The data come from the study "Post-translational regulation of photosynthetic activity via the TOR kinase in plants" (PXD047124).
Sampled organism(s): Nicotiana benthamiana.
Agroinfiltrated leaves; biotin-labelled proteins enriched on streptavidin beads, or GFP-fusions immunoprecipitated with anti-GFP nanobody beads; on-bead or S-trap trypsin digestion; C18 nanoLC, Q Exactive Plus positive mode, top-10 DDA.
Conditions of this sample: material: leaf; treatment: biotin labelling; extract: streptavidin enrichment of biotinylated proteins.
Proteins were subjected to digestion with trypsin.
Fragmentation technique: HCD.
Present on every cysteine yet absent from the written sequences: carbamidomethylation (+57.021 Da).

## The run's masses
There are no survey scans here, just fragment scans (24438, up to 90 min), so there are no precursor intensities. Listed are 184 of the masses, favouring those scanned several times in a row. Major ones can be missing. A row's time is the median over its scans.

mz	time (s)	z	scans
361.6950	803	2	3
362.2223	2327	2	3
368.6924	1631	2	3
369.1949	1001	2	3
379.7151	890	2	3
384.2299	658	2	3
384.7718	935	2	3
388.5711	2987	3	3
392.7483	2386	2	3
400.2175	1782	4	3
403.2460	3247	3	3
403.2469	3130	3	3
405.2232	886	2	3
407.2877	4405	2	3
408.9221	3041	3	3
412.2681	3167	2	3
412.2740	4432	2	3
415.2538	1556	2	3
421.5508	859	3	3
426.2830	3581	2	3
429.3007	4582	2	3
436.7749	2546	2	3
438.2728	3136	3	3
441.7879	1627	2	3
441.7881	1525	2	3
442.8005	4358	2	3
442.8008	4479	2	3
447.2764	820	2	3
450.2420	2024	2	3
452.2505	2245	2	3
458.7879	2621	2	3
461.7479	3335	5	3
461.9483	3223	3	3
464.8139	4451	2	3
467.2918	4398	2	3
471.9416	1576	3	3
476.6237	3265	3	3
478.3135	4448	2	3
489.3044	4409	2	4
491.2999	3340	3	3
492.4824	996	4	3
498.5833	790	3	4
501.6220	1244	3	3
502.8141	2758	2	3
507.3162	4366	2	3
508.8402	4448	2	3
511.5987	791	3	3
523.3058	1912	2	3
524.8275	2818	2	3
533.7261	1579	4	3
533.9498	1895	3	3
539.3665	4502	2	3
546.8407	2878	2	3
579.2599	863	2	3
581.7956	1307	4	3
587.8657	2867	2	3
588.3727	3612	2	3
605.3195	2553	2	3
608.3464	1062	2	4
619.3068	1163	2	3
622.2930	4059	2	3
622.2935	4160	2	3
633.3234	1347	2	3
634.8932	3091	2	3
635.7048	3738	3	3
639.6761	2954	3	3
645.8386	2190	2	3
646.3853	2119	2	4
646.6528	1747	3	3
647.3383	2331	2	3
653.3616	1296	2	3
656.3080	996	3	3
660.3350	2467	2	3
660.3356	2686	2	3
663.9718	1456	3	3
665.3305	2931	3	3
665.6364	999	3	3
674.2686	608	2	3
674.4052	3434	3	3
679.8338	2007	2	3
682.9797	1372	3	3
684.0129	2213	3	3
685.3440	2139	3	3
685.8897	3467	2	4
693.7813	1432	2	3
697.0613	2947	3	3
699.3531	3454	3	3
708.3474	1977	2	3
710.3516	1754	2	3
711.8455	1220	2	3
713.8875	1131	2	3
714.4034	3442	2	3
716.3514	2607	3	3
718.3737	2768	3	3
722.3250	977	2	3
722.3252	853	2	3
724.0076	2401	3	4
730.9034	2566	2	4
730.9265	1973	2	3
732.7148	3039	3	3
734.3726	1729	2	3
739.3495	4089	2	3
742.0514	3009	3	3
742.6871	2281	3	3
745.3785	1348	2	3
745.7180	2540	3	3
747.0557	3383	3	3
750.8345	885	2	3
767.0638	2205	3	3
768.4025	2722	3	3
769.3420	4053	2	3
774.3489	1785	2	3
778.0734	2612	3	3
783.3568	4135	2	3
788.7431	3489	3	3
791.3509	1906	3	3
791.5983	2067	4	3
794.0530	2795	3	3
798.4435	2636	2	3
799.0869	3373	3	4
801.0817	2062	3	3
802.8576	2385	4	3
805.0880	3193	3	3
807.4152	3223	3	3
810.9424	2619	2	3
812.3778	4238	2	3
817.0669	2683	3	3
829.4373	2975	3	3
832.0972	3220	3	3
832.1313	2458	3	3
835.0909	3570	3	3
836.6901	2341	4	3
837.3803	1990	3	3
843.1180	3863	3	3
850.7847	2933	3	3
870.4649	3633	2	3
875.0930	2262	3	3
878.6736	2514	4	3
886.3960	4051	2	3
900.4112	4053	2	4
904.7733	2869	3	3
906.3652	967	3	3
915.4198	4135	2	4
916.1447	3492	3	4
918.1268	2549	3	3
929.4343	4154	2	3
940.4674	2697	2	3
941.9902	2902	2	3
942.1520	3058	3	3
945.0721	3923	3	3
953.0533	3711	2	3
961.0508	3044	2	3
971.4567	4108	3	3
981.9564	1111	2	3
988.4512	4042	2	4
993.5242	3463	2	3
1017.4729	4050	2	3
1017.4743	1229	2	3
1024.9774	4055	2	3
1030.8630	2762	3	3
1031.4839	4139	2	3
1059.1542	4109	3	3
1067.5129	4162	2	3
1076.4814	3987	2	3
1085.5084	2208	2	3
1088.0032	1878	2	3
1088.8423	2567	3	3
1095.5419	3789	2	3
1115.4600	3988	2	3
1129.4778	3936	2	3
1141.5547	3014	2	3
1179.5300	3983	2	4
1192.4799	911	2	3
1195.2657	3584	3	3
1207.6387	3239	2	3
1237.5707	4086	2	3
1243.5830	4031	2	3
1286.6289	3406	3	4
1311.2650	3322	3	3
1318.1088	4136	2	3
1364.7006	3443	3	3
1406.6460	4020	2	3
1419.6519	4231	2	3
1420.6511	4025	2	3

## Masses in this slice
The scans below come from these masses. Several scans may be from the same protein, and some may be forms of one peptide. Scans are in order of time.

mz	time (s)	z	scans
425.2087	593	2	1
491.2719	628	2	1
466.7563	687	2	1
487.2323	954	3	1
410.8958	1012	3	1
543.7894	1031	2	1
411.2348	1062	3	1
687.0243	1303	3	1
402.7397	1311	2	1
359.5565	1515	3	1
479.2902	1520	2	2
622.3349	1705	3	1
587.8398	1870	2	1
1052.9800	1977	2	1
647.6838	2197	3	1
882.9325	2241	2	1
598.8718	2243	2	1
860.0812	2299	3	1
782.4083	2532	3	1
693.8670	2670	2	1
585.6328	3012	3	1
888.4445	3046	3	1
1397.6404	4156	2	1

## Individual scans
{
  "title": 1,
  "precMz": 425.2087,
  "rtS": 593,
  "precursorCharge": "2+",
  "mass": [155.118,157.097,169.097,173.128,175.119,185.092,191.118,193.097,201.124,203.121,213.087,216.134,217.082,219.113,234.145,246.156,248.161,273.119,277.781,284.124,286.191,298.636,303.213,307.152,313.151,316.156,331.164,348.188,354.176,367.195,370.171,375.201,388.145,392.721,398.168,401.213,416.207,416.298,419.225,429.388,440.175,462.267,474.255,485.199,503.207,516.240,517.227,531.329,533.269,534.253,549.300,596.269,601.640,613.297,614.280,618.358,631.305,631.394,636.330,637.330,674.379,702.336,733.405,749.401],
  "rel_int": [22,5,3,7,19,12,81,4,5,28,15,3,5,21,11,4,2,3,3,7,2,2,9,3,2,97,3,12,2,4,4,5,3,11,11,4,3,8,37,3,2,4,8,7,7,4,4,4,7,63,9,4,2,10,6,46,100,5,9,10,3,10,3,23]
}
Assigned peaks:
int. AP 169.097
int. PD-CO 185.092
a2 191.118
int. PD 213.087
y2-H2O 216.134
b2 219.113
y2 234.145
int. ANS 273.119
int. APD 284.124
y6-H2O^2+ 307.152
y6^2+ 316.156
y3-NH3 331.164
y3 348.188
int. DANS 388.145
int. PDAN 398.168
y4-H2O 401.213
prec-H2O^2+ 416.207
y4 419.225
int. PDANS 485.199
y5-H2O 516.240
y5-NH3 517.227
y5 534.253
y6-H2O 613.297
y6-NH3 614.280
y6 631.305
y7 702.336
Proposed peptide: FAPDANSK
Reliability: very strong, 99%

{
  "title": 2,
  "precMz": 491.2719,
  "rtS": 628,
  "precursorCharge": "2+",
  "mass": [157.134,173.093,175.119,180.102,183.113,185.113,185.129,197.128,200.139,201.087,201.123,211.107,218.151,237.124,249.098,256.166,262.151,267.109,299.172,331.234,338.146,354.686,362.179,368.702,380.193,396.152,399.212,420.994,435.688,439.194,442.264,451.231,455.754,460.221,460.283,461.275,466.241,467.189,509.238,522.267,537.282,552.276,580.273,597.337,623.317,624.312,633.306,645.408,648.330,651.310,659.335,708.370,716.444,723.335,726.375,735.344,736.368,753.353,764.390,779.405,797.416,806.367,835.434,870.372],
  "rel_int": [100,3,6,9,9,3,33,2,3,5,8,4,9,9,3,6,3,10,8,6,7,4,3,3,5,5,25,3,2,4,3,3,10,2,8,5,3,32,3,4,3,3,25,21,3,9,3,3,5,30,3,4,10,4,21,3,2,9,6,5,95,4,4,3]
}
Assigned peaks:
a2 157.134
int. AE-CO 173.093
b2 185.129
y2-H2O 200.139
int. AE 201.087
y2-NH3 201.123
y2 218.151
int. EH-H2O 249.098
b3 256.166
int. EH 267.109
y5^2+ 299.172
y3 331.234
int. AEH 338.146
y6-H2O^2+ 354.686
int. HEI 380.193
int. EHE 396.152
y7^2+ 399.212
y4-H2O 442.264
int. IAEH 451.231
y8^2+ 455.754
int. AEHE 467.189
int. EHEI 509.238
b5 522.267
y5 597.337
a6 623.317
b6-H2O 633.306
b6 651.310
y6-H2O 708.370
y6 726.375
b7 764.390
y7-H2O 779.405
y7 797.416
b8 835.434
Proposed peptide: AIAEHEIAK
Reliability: very strong, 99%

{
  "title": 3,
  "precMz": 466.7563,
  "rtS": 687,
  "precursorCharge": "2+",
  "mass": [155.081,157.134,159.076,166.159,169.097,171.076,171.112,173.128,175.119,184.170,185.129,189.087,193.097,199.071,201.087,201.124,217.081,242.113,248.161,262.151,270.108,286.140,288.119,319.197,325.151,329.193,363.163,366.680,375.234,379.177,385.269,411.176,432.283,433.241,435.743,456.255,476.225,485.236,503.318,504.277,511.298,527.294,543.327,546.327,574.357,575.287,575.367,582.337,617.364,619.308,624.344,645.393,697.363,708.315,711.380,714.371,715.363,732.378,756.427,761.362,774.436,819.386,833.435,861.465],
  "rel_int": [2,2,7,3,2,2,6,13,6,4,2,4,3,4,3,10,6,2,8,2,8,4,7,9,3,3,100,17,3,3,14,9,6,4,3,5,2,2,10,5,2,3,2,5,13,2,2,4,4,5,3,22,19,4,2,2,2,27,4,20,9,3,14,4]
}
Assigned peaks:
b2 159.076
y2 248.161
b3-H2O 270.108
b3 288.119
y3 319.197
y4 432.283
y5 503.318
y6 574.357
y7 645.393
y8-H2O 756.427
y8 774.436
y9 861.465
Proposed peptide: ASEAAALATK
Reliability: very strong, 99%

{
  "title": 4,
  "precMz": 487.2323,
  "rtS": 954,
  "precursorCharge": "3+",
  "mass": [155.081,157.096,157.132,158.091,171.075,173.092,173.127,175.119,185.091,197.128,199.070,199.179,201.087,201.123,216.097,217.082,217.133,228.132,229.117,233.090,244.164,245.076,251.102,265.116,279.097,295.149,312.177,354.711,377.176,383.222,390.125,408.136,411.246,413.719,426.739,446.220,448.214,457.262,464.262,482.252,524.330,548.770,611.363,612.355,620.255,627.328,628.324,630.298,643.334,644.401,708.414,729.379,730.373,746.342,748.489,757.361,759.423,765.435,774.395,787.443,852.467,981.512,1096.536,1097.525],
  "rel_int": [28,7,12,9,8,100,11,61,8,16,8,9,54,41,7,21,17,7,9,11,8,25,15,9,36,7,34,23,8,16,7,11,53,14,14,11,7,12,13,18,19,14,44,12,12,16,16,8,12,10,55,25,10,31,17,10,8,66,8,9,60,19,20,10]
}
Assigned peaks:
int. GP 155.081
int. PS-CO 157.096
y1-NH3 158.091
a2 173.092
int. SI-CO 173.127
y1 175.119
int. PS 185.091
int. ES-H2O 199.070
b2 201.087
int. SI 201.123
int. ES 217.082
int. DE 245.076
int. YD-CO 251.102
int. YD 279.097
y2-NH3 295.149
y2 312.177
y6^2+ 354.711
y7^2+ 383.222
y3 411.246
y8^2+ 426.739
y9-H2O^2+ 482.252
y4 524.330
y10^2+ 548.770
y5 611.363
y11^2+ 630.298
y6 708.414
y7 765.435
y8 852.467
y9 981.512
y10 1096.536
Proposed peptide: AEYDESGPSIVHR
Reliability: very strong, 99%

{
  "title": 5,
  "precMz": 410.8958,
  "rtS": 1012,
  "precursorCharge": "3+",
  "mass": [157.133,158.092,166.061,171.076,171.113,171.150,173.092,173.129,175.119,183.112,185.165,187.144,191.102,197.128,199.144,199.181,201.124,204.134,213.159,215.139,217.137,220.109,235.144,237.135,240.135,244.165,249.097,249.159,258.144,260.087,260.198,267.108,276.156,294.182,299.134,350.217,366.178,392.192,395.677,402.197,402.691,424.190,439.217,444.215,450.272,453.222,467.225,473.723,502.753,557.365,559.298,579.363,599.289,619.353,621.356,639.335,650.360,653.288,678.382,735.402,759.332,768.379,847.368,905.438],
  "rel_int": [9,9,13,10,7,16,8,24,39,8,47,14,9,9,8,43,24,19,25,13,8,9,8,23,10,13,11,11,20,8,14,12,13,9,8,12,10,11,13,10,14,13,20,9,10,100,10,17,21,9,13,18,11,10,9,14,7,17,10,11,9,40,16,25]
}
Assigned peaks:
a2 199.181
y2-H2O 258.144
y2 276.156
int. LVH 350.217
int. VHE 366.178
y3 439.217
y7-H2O^2+ 444.215
y7^2+ 453.222
int. VHET 467.225
y8^2+ 502.753
y9^2+ 559.298
y5 639.335
y6 768.379
y7 905.438
Proposed peptide: LLVHETVYEK
Reliability: very strong, 99%

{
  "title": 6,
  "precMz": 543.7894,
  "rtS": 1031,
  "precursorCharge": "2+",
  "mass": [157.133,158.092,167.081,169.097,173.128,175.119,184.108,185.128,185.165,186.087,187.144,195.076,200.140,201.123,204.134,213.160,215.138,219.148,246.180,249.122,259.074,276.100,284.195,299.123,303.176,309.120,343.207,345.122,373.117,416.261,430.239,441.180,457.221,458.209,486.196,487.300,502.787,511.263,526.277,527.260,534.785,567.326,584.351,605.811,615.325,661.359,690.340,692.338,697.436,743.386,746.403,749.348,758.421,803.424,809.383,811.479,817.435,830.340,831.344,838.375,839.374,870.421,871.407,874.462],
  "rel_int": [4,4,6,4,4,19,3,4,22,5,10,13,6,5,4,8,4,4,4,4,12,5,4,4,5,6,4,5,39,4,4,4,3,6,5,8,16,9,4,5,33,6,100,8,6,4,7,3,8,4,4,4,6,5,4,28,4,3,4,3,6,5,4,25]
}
Assigned peaks:
int. AL-CO 157.133
y1-NH3 158.092
int. PA 169.097
y1 175.119
int. AL 185.128
b2-NH3 259.074
b2 276.100
y2 303.176
b3-NH3 373.117
y3 416.261
y4 487.300
prec-H2O^2+ 534.785
y5-NH3 567.326
y5 584.351
y6 697.436
y7 811.479
Proposed peptide: QM[+15.9949]NLPALQR
Reliability: very strong, 99%

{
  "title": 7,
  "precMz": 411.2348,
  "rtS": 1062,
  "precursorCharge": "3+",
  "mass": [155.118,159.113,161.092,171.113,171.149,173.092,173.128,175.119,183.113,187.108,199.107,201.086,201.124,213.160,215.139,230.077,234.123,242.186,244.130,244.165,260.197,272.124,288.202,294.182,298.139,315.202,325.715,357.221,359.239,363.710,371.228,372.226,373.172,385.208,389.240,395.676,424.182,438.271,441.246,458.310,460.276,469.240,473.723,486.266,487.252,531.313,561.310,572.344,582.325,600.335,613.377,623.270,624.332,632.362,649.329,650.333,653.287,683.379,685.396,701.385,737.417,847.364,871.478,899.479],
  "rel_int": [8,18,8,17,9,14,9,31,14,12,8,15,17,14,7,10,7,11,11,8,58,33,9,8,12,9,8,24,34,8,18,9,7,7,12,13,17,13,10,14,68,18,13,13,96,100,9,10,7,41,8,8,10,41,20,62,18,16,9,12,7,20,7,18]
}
Assigned peaks:
int. SV-CO 159.113
int. TA 173.092
int. SV 187.108
b2-NH3 199.107
int. AE 201.086
int. LT 215.139
y2-H2O 242.186
b5^2+ 244.130
y2 260.197
int. VGD 272.124
b3 315.202
y3-H2O 371.228
b4 372.226
int. TAAE 373.172
int. VGDL 385.208
y3 389.240
y4 460.276
b5-H2O 469.240
b5 487.252
y5 531.313
a6 572.344
b6-H2O 582.325
b6 600.335
y6 632.362
b7-H2O 683.379
b7 701.385
y9-H2O 899.479
Proposed peptide: KSVGDLTAAELK
Reliability: very strong, 99%

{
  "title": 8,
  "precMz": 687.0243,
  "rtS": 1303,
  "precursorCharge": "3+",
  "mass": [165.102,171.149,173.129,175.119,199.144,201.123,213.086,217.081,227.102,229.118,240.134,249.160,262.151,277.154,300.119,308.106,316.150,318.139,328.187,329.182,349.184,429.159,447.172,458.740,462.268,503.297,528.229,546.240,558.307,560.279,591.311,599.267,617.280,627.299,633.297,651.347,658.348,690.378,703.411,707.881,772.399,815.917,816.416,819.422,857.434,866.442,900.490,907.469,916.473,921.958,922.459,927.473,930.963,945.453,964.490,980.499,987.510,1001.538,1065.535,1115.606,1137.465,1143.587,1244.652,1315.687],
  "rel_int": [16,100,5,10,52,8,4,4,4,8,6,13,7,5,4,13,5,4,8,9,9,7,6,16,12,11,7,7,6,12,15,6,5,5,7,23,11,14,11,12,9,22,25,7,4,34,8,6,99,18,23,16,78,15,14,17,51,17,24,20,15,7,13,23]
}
Assigned peaks:
a2 171.149
y1 175.119
b2 199.144
int. VE-CO 201.123
int. SE 217.081
int. PE 227.102
int. VE 229.118
y2 262.151
int. SEV 316.150
b3 328.187
int. AEK 329.182
int. ETSE 447.172
y10^2+ 558.307
b6-H2O 627.299
y12^2+ 658.348
y13^2+ 707.881
y14^2+ 772.399
y15^2+ 815.917
y15^2+ isotope 816.416
y16-H2O^2+ 857.434
y16^2+ 866.442
y17-H2O^2+ 921.958
y17-NH3^2+ 922.459
y17^2+ 930.963
y18^2+ 980.499
y9 987.510
y10 1115.606
y11 1244.652
y12 1315.687
Proposed peptide: VVETSEVAEKVPESEIASR
Reliability: moderate, 75%

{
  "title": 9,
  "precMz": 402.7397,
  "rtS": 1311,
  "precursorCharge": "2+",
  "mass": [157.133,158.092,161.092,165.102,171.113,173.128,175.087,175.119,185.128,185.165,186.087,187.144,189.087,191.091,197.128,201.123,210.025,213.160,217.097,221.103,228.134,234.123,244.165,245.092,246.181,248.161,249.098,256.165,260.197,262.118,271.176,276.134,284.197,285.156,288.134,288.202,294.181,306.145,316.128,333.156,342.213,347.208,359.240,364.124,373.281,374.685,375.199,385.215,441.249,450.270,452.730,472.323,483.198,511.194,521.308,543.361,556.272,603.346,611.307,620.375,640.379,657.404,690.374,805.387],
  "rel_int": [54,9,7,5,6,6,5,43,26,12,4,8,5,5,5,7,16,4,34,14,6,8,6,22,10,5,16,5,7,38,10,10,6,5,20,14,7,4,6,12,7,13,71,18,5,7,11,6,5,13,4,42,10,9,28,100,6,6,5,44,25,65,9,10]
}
Assigned peaks:
int. AL-CO 157.133
y1-NH3 158.092
y1 175.119
int. AL 185.128
int. NA 186.087
a2 234.123
b2-NH3 245.092
int. ALA 256.165
b2 262.118
y2-NH3 271.176
y2 288.202
b3-NH3 316.128
b3 333.156
y3-NH3 342.213
y3 359.240
y4 472.323
y5 543.361
y6-NH3 640.379
y6 657.404
Proposed peptide: FNALAIR
Reliability: very strong, 99%

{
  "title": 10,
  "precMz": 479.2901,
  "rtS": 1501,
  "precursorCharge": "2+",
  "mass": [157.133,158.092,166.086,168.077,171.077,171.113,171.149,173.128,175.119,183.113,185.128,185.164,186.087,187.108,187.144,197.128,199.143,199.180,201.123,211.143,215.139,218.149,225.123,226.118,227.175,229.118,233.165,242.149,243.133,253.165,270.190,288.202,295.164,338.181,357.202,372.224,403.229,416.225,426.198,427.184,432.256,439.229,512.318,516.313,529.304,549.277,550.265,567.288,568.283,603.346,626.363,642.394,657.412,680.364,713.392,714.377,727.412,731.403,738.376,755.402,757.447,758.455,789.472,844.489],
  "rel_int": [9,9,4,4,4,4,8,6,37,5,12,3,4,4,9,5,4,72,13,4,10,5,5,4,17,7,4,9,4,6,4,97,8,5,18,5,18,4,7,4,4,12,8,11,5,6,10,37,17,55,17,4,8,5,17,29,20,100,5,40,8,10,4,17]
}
Assigned peaks:
y1-NH3 158.092
int. SL-CO 173.128
y1 175.119
int. SL-H2O 183.113
a2 199.180
int. SL 201.123
b2 227.175
int. LD 229.118
int. LQ 242.149
y2-H2O 270.190
y2 288.202
y6-H2O^2+ 357.202
y3 403.229
y4 516.313
y5 603.346
y6-H2O 713.392
y6-NH3 714.377
y6 731.403
y7 844.489
Proposed peptide: LLQSLDIR
Reliability: very strong, 99%

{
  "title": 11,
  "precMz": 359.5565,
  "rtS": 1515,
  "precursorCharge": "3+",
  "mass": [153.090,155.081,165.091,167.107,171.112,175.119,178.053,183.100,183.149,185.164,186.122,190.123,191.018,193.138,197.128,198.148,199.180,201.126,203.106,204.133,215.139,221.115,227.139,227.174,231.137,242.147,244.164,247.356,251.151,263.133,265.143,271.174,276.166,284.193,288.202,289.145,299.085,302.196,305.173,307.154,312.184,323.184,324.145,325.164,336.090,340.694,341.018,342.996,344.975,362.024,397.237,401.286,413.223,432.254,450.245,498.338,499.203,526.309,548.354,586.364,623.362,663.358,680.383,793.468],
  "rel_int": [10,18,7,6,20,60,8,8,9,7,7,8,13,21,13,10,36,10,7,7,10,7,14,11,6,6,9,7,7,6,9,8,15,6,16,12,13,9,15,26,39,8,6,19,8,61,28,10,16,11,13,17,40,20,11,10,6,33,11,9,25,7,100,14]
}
Assigned peaks:
int. GP 155.081
b2 171.112
y1 175.119
int. IL-CO 199.180
int. IL 227.174
int. LH 251.151
y2 276.166
b3 284.193
y5^2+ 312.184
y6^2+ 340.694
y7^2+ 397.237
y3 413.223
y4 526.309
y5 623.362
y6-NH3 663.358
y6 680.383
y7 793.468
Proposed peptide: GILLGPLHTR
Reliability: very strong, 99%

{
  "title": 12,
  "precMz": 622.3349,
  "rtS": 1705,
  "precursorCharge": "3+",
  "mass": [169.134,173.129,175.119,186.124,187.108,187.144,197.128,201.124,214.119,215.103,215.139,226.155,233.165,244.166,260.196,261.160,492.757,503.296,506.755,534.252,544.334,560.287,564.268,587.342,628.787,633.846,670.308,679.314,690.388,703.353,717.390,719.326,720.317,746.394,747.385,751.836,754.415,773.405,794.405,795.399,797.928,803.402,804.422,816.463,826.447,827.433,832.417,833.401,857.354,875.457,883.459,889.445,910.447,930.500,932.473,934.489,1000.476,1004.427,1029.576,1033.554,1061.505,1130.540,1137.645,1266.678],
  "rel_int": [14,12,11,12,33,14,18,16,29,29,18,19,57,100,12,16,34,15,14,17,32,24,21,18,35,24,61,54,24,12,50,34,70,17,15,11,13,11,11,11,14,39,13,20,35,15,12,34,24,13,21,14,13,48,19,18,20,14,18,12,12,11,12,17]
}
Assigned peaks:
a2 186.124
b2 214.119
y2 260.196
y11^2+ 633.846
y12^2+ 690.388
y13^2+ 754.415
b15-H2O^2+ 794.405
y14^2+ 797.928
b15^2+ 803.402
y15^2+ 826.447
y16^2+ 883.459
y10 1137.645
y11 1266.678
Proposed peptide: VNGSQIETAARPYAFIK
Reliability: very strong, 99%

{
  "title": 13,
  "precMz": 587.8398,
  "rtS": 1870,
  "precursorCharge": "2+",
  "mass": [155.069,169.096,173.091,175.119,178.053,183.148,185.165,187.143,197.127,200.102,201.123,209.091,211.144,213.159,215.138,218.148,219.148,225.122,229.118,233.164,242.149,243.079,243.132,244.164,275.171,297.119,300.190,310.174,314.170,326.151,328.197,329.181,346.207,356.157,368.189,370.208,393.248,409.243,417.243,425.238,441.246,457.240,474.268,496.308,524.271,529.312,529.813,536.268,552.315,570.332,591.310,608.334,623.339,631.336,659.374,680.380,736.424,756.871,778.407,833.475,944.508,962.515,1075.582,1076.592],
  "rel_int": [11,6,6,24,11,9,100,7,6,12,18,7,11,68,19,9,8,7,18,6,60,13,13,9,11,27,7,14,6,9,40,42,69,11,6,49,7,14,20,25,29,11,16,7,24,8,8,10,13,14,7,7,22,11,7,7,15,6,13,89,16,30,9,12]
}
Assigned peaks:
a2 185.165
b2 213.159
y2 310.174
int. VDV 314.170
y3 409.243
y7^2+ 417.243
int. PLVD 425.238
y4 524.271
y5 623.339
y6 736.424
y7 833.475
y8-H2O 944.508
y8 962.515
Proposed peptide: VLEPLVDVYK
Reliability: very strong, 99%

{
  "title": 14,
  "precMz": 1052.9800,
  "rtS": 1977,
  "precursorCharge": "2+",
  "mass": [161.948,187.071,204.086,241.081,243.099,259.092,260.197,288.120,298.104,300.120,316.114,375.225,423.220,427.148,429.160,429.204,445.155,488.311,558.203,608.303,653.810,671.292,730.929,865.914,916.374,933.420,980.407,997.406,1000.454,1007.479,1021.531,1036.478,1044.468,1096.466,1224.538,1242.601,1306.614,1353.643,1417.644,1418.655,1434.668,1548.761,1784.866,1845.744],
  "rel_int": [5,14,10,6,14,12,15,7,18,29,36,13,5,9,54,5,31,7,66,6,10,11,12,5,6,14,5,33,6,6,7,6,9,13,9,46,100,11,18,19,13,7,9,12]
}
Assigned peaks:
int. EG 187.071
int. EE-H2O 241.081
b2 243.099
int. EE 259.092
int. EGE-H2O 298.104
b3 300.120
int. EGE 316.114
b4 429.160
int. EGEE 445.155
b5 558.203
y6 608.303
y12^2+ 653.810
b6 671.292
y9 997.406
prec-NH3^2+ 1044.468
y10 1096.466
y12 1306.614
y13-NH3 1417.644
y13-NH3 isotope 1418.655
y13 1434.668
Proposed peptide: [+42.0106]-AEGEEIQPLVCDNGTGM[+15.9949]VK
Reliability: very strong, 99%

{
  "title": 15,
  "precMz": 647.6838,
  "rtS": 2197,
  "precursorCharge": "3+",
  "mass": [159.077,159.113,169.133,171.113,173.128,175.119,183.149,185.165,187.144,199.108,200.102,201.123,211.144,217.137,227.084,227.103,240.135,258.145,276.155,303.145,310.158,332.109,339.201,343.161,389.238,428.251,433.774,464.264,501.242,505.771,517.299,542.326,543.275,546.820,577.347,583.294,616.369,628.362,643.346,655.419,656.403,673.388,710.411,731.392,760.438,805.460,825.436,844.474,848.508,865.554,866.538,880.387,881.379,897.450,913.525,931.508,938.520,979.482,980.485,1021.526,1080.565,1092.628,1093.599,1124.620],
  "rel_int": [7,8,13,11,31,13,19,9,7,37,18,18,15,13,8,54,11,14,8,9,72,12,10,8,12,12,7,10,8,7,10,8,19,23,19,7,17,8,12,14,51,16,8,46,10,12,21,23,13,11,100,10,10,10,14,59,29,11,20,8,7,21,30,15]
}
Assigned peaks: none
Proposed peptide: no peptide assigned

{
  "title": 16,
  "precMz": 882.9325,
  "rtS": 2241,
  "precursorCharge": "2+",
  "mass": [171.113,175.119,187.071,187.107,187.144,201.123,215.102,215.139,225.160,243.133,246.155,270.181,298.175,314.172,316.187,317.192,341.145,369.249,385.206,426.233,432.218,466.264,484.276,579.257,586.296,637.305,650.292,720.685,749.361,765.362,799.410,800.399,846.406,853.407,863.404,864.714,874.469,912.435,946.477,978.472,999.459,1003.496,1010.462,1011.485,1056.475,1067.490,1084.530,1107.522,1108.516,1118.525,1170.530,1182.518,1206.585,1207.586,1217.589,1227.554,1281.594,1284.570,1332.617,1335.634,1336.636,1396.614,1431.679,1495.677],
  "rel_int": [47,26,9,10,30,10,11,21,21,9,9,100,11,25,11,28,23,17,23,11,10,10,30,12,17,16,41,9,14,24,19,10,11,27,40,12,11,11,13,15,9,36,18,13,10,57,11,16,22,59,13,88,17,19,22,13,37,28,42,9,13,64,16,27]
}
Assigned peaks:
b2 171.113
y1 175.119
int. DA 187.071
int. VD-CO 187.107
int. VD 215.102
y2 246.155
b3 270.181
int. VVD 314.172
y3 317.192
b4 369.249
y4 432.218
b5-H2O 466.264
b5 484.276
y5 579.257
y6-CH4SO 586.296
y6 650.292
y7 749.361
y8-CH4SO 799.410
y8 863.404
y9-CH4SO 946.477
y10-CH4SO 1003.496
y9 1010.462
y10 1067.490
y11-CH4SO 1118.525
y11 1182.518
y12-CH4SO 1217.589
y12 1281.594
y13-CH4SO 1332.617
y13 1396.614
y14-CH4SO 1431.679
y14 1495.677
Proposed peptide: GLVVDVDGFNVAM[+15.9949]DAAR
Reliability: very strong, 99%

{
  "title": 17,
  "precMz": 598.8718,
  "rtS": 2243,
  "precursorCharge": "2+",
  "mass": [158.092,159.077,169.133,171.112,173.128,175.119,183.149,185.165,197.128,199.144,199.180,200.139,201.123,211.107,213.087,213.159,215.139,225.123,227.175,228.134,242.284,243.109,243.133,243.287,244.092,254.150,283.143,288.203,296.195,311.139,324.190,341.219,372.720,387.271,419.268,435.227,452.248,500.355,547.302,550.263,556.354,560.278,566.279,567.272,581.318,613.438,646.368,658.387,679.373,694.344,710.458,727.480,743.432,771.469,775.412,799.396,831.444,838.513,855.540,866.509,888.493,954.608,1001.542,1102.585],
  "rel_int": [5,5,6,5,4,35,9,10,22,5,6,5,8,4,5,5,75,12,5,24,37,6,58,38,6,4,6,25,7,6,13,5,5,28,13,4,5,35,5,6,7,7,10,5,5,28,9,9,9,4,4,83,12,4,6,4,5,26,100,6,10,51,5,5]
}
Assigned peaks:
y1-NH3 158.092
y1 175.119
int. LV-CO 185.165
int. LL-CO 199.180
int. VQ-CO 200.139
int. LV 213.159
a2 215.139
b2-H2O 225.123
int. LL 227.175
int. VQ 228.134
int. QN 243.109
b2 243.133
y2 288.203
b3-H2O 324.190
int. LVQ 341.219
y3 387.271
b4-H2O 452.248
y4 500.355
b5-NH3 567.272
y5 613.438
b6-H2O 679.373
y6-NH3 710.458
y6 727.480
y7-NH3 838.513
y7 855.540
y8 954.608
Proposed peptide: ELVQNLLVLR
Reliability: very strong, 99%

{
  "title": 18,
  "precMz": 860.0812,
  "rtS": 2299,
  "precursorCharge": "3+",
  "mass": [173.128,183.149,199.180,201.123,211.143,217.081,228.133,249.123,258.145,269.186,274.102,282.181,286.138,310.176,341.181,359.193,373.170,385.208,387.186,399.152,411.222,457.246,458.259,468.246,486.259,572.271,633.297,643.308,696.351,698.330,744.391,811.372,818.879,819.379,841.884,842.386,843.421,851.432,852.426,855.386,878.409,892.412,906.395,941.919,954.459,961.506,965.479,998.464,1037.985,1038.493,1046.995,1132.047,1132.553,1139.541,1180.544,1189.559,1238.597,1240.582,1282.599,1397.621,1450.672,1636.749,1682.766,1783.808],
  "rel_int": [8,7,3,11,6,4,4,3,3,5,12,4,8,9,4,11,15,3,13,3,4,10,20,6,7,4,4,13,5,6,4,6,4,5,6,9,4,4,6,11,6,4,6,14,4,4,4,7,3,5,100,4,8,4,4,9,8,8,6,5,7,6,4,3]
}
Assigned peaks:
a2 173.128
int. LP-CO 183.149
b2 201.123
int. LP 211.143
int. TD 217.081
int. TDG 274.102
int. PLA 282.181
int. DGL 286.138
y2 310.176
b4 373.170
int. TDGL 387.186
int. PDAD 399.152
int. PLAE 411.222
y3 457.246
a5 458.259
b5-H2O 468.246
b5 486.259
y4 572.271
y11-NH3^2+ 633.297
y5 643.308
y15^2+ 841.884
y15^2+ isotope 842.386
y7 855.386
y16^2+ 906.395
y17^2+ 941.919
y8 954.459
y18^2+ 998.464
y19-H2O^2+ 1037.985
y19-NH3^2+ 1038.493
y19^2+ 1046.995
y21^2+ 1132.047
y21^2+ isotope 1132.553
y22-H2O^2+ 1180.544
y22^2+ 1189.559
y11 1282.599
y12 1397.621
y15 1682.766
Proposed peptide: VTDGLPLAEGLDDGRDVPDADFYK
Reliability: very strong, 99%

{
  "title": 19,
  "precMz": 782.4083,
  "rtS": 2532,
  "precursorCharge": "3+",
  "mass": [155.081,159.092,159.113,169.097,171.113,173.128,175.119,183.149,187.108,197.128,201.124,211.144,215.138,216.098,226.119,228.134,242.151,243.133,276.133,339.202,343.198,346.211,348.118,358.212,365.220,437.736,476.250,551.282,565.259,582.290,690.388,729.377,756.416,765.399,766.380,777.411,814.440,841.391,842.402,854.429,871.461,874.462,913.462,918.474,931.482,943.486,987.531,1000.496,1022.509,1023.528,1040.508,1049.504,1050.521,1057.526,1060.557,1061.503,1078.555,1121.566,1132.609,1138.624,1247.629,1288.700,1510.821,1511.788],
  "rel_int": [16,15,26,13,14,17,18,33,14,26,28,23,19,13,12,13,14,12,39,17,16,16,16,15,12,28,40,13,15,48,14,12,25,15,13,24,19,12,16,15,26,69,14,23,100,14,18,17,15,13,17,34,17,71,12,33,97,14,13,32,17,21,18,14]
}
Assigned peaks:
int. GP 155.081
a2 173.128
int. PL-CO 183.149
int. TL-H2O 197.128
b2 201.124
int. PL 211.144
int. TL 215.138
int. NT 216.098
int. QP 226.119
int. LQ 242.151
int. FQ 276.133
int. QPL 339.202
int. TLQ 343.198
int. PLF 358.212
y8^2+ 437.736
b4 476.250
int. PLQEN 582.290
y6 690.388
y14^2+ 766.380
y7 777.411
b7 814.440
y8 874.462
y9-H2O 913.462
y9 931.482
b8 943.486
b9-NH3 1040.508
b9 1057.526
y10 1078.555
y12 1288.700
Proposed peptide: LSFQPLQENPLFGPSSNTLQK
Reliability: very strong, 99%

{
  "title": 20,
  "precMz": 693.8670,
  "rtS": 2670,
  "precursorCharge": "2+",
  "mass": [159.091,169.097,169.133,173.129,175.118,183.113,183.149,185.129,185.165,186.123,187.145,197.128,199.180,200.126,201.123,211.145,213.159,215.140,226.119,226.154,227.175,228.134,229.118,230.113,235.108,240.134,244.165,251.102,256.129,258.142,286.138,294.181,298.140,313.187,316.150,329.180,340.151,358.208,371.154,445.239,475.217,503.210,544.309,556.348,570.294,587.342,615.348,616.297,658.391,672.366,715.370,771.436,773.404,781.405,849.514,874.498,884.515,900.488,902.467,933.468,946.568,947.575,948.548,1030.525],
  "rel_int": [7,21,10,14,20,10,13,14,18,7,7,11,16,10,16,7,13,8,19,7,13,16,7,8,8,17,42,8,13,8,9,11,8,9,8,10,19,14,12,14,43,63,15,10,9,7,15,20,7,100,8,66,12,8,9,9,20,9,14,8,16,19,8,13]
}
Assigned peaks:
int. LV-CO 185.165
int. LV 213.159
a2 215.140
y2-H2O 226.154
int. VGA 228.134
int. AVS-H2O 240.134
y2 244.165
int. AVS 258.142
b3 340.151
y3 358.208
y4 445.239
a4 475.217
b4 503.210
y5 544.309
y6 615.348
b5 616.297
y7 672.366
b6 715.370
y8 771.436
y9 884.515
Proposed peptide: ELD[-18.0106]YLVGAVSNPK
Reliability: moderate, 65%
Other possibilities: E[-18.0106]LDYLVGAVSNPK (very weak, 20%)

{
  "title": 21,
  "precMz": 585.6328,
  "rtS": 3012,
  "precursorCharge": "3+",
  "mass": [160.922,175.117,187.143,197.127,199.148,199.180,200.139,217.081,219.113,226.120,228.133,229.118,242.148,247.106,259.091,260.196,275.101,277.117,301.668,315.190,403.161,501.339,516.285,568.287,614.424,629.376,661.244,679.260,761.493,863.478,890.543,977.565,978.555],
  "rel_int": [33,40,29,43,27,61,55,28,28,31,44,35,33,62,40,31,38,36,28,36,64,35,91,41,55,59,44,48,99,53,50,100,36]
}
Assigned peaks:
y3^2+ 187.143
y2 260.196
b2-H2O 275.101
b3-H2O 403.161
y4 501.339
y5 614.424
b5-H2O 661.244
b5 679.260
y6 761.493
y7 890.543
y8 977.565
Proposed peptide: EYQEEVSEFLQLIK
Reliability: very strong, 99%

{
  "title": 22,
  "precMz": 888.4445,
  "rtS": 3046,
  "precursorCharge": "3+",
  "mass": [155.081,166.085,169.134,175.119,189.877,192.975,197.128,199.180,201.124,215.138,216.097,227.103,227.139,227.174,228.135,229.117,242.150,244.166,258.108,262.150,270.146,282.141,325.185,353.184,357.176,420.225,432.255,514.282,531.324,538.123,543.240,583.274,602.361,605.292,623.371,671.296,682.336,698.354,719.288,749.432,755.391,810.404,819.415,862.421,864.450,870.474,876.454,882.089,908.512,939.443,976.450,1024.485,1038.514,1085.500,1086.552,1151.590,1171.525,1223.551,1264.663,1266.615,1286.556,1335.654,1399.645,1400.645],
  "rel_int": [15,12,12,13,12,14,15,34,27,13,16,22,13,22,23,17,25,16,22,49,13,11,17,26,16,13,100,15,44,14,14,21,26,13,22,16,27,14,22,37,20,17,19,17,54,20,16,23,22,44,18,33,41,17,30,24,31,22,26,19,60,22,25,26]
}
Assigned peaks:
y1 175.119
a2 199.180
int. LS 201.124
int. PE 227.103
b2 227.174
int. VQ 228.135
int. EV 229.117
int. QE 258.108
y2 262.150
int. EVQ 357.176
y4 432.255
y5 531.324
int. DM[+15.9949]CD 538.123
int. PEGIGE 583.274
y6 602.361
b6 623.371
y7 749.432
y8 864.450
b9 908.512
y9 1024.485
y10 1171.525
b12 1264.663
y23-H2O^2+ 1266.615
y11 1286.556
y12 1399.645
y12 isotope 1400.645
Proposed peptide: ILPEGIGEVQEVIDM[+15.9949]CDFAVGLSR
Reliability: very strong, 99%

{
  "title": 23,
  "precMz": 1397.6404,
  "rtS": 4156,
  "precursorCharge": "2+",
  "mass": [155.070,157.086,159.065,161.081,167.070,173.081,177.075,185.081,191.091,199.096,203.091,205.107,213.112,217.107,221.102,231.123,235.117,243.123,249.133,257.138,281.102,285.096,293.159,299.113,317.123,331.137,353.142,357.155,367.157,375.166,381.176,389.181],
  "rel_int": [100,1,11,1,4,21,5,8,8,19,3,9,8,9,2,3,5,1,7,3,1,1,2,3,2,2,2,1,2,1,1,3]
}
Assigned peaks: none
Proposed peptide: unknown

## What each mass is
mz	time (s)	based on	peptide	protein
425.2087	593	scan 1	FAPDANSK	Phosphoglycerate kinase, chloroplastic (Q42961)
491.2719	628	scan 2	AIAEHEIAK	NbG6PDH-Cyto
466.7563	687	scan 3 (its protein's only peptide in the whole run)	ASEAAALATK	Desumoylating isopeptidase 1 (A0A1U7X6G9) (rests on one peptide)
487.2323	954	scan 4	AEYDESGPSIVHR	Actin (Q05214)
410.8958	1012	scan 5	LLVHETVYEK	aldehyde dehydrogenase (NAD(+)) (A0A1U7XQP3)
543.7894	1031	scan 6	QM[+15.9949]NLPALQR	Vacuolar protein sorting-associated protein 2 homolog 1 (A0A1U7YMG8)
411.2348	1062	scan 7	KSVGDLTAAELK	Phosphoglycerate kinase, chloroplastic (Q42961)
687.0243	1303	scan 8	VVETSEVAEKVPESEIASR (uncertain)	-
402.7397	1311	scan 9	FNALAIR	30S ribosomal protein S13, chloroplastic-like (A0A1S4BWG5)
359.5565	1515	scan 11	GILLGPLHTR	aldehyde dehydrogenase (NAD(+)) (A0A1U7XQP3)
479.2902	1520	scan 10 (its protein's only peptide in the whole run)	LLQSLDIR	Proton pump-interactor 1-like isoform X1 (A0A1U7USU9) (rests on one peptide)
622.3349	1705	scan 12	VNGSQIETAARPYAFIK	25.3 kDa vesicle transport protein-like isoform X1 (A0A1U7VLN2)
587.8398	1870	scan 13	VLEPLVDVYK	aldehyde dehydrogenase (NAD(+)) (A0A1U7XQP3)
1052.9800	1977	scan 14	[+42.0106]-AEGEEIQPLVCDNGTGM[+15.9949]VK	a variant or close relative of Actin (Q05214)
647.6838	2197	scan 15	unknown	-
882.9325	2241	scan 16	GLVVDVDGFNVAM[+15.9949]DAAR	Alanine--tRNA ligase (A0A1S4B5E8)
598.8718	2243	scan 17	ELVQNLLVLR	NbG6PDH-Cyto
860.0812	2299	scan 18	VTDGLPLAEGLDDGRDVPDADFYK	25.3 kDa vesicle transport protein-like isoform X1 (A0A1U7VLN2)
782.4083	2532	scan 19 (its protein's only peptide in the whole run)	LSFQPLQENPLFGPSSNTLQK	RHOMBOID-like protein (A0A1U7VP51) (rests on one peptide)
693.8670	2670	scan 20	ELD[-18.0106]YLVGAVSNPK (site uncertain)	Phosphoglycerate kinase, chloroplastic (Q42961)
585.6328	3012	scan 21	EYQEEVSEFLQLIK	NbG6PDH-Cyto
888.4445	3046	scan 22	ILPEGIGEVQEVIDM[+15.9949]CDFAVGLSR	aldehyde dehydrogenase (NAD(+)) (A0A1U7XQP3)
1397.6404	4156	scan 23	unknown	-

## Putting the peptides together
- Scans 1, 7 and 20: 3 peptides of Phosphoglycerate kinase, chloroplastic (Q42961, Nicotiana tabacum). These scans cover residues 79-90, 253-265 and 351-358 of its 481 residues.
- Scans 2, 17 and 21: 3 peptides of Glucose-6-phosphate 1-dehydrogenase (NbG6PDH-Cyto, F2Z9R1, Nicotiana benthamiana). These scans cover residues 92-105, 123-131 and 213-222 of its 511 residues.
- Scans 4 and 14: 2 peptides of Actin (Q05214, Nicotiana tabacum) or of its close relatives.
- Scans 5, 11, 13 and 22: 4 peptides of aldehyde dehydrogenase (NAD(+)) (LOC104236891, A0A1U7XQP3, Nicotiana sylvestris). These scans cover residues 109-132, 306-325 and 336-345 of its 508 residues.
- Scans 12 and 18: 2 peptides of 25.3 kDa vesicle transport protein-like isoform X1 (LOC104217349, A0A1U7VLN2, Nicotiana sylvestris). These scans cover residues 10-33 and 99-115 of its 218 residues.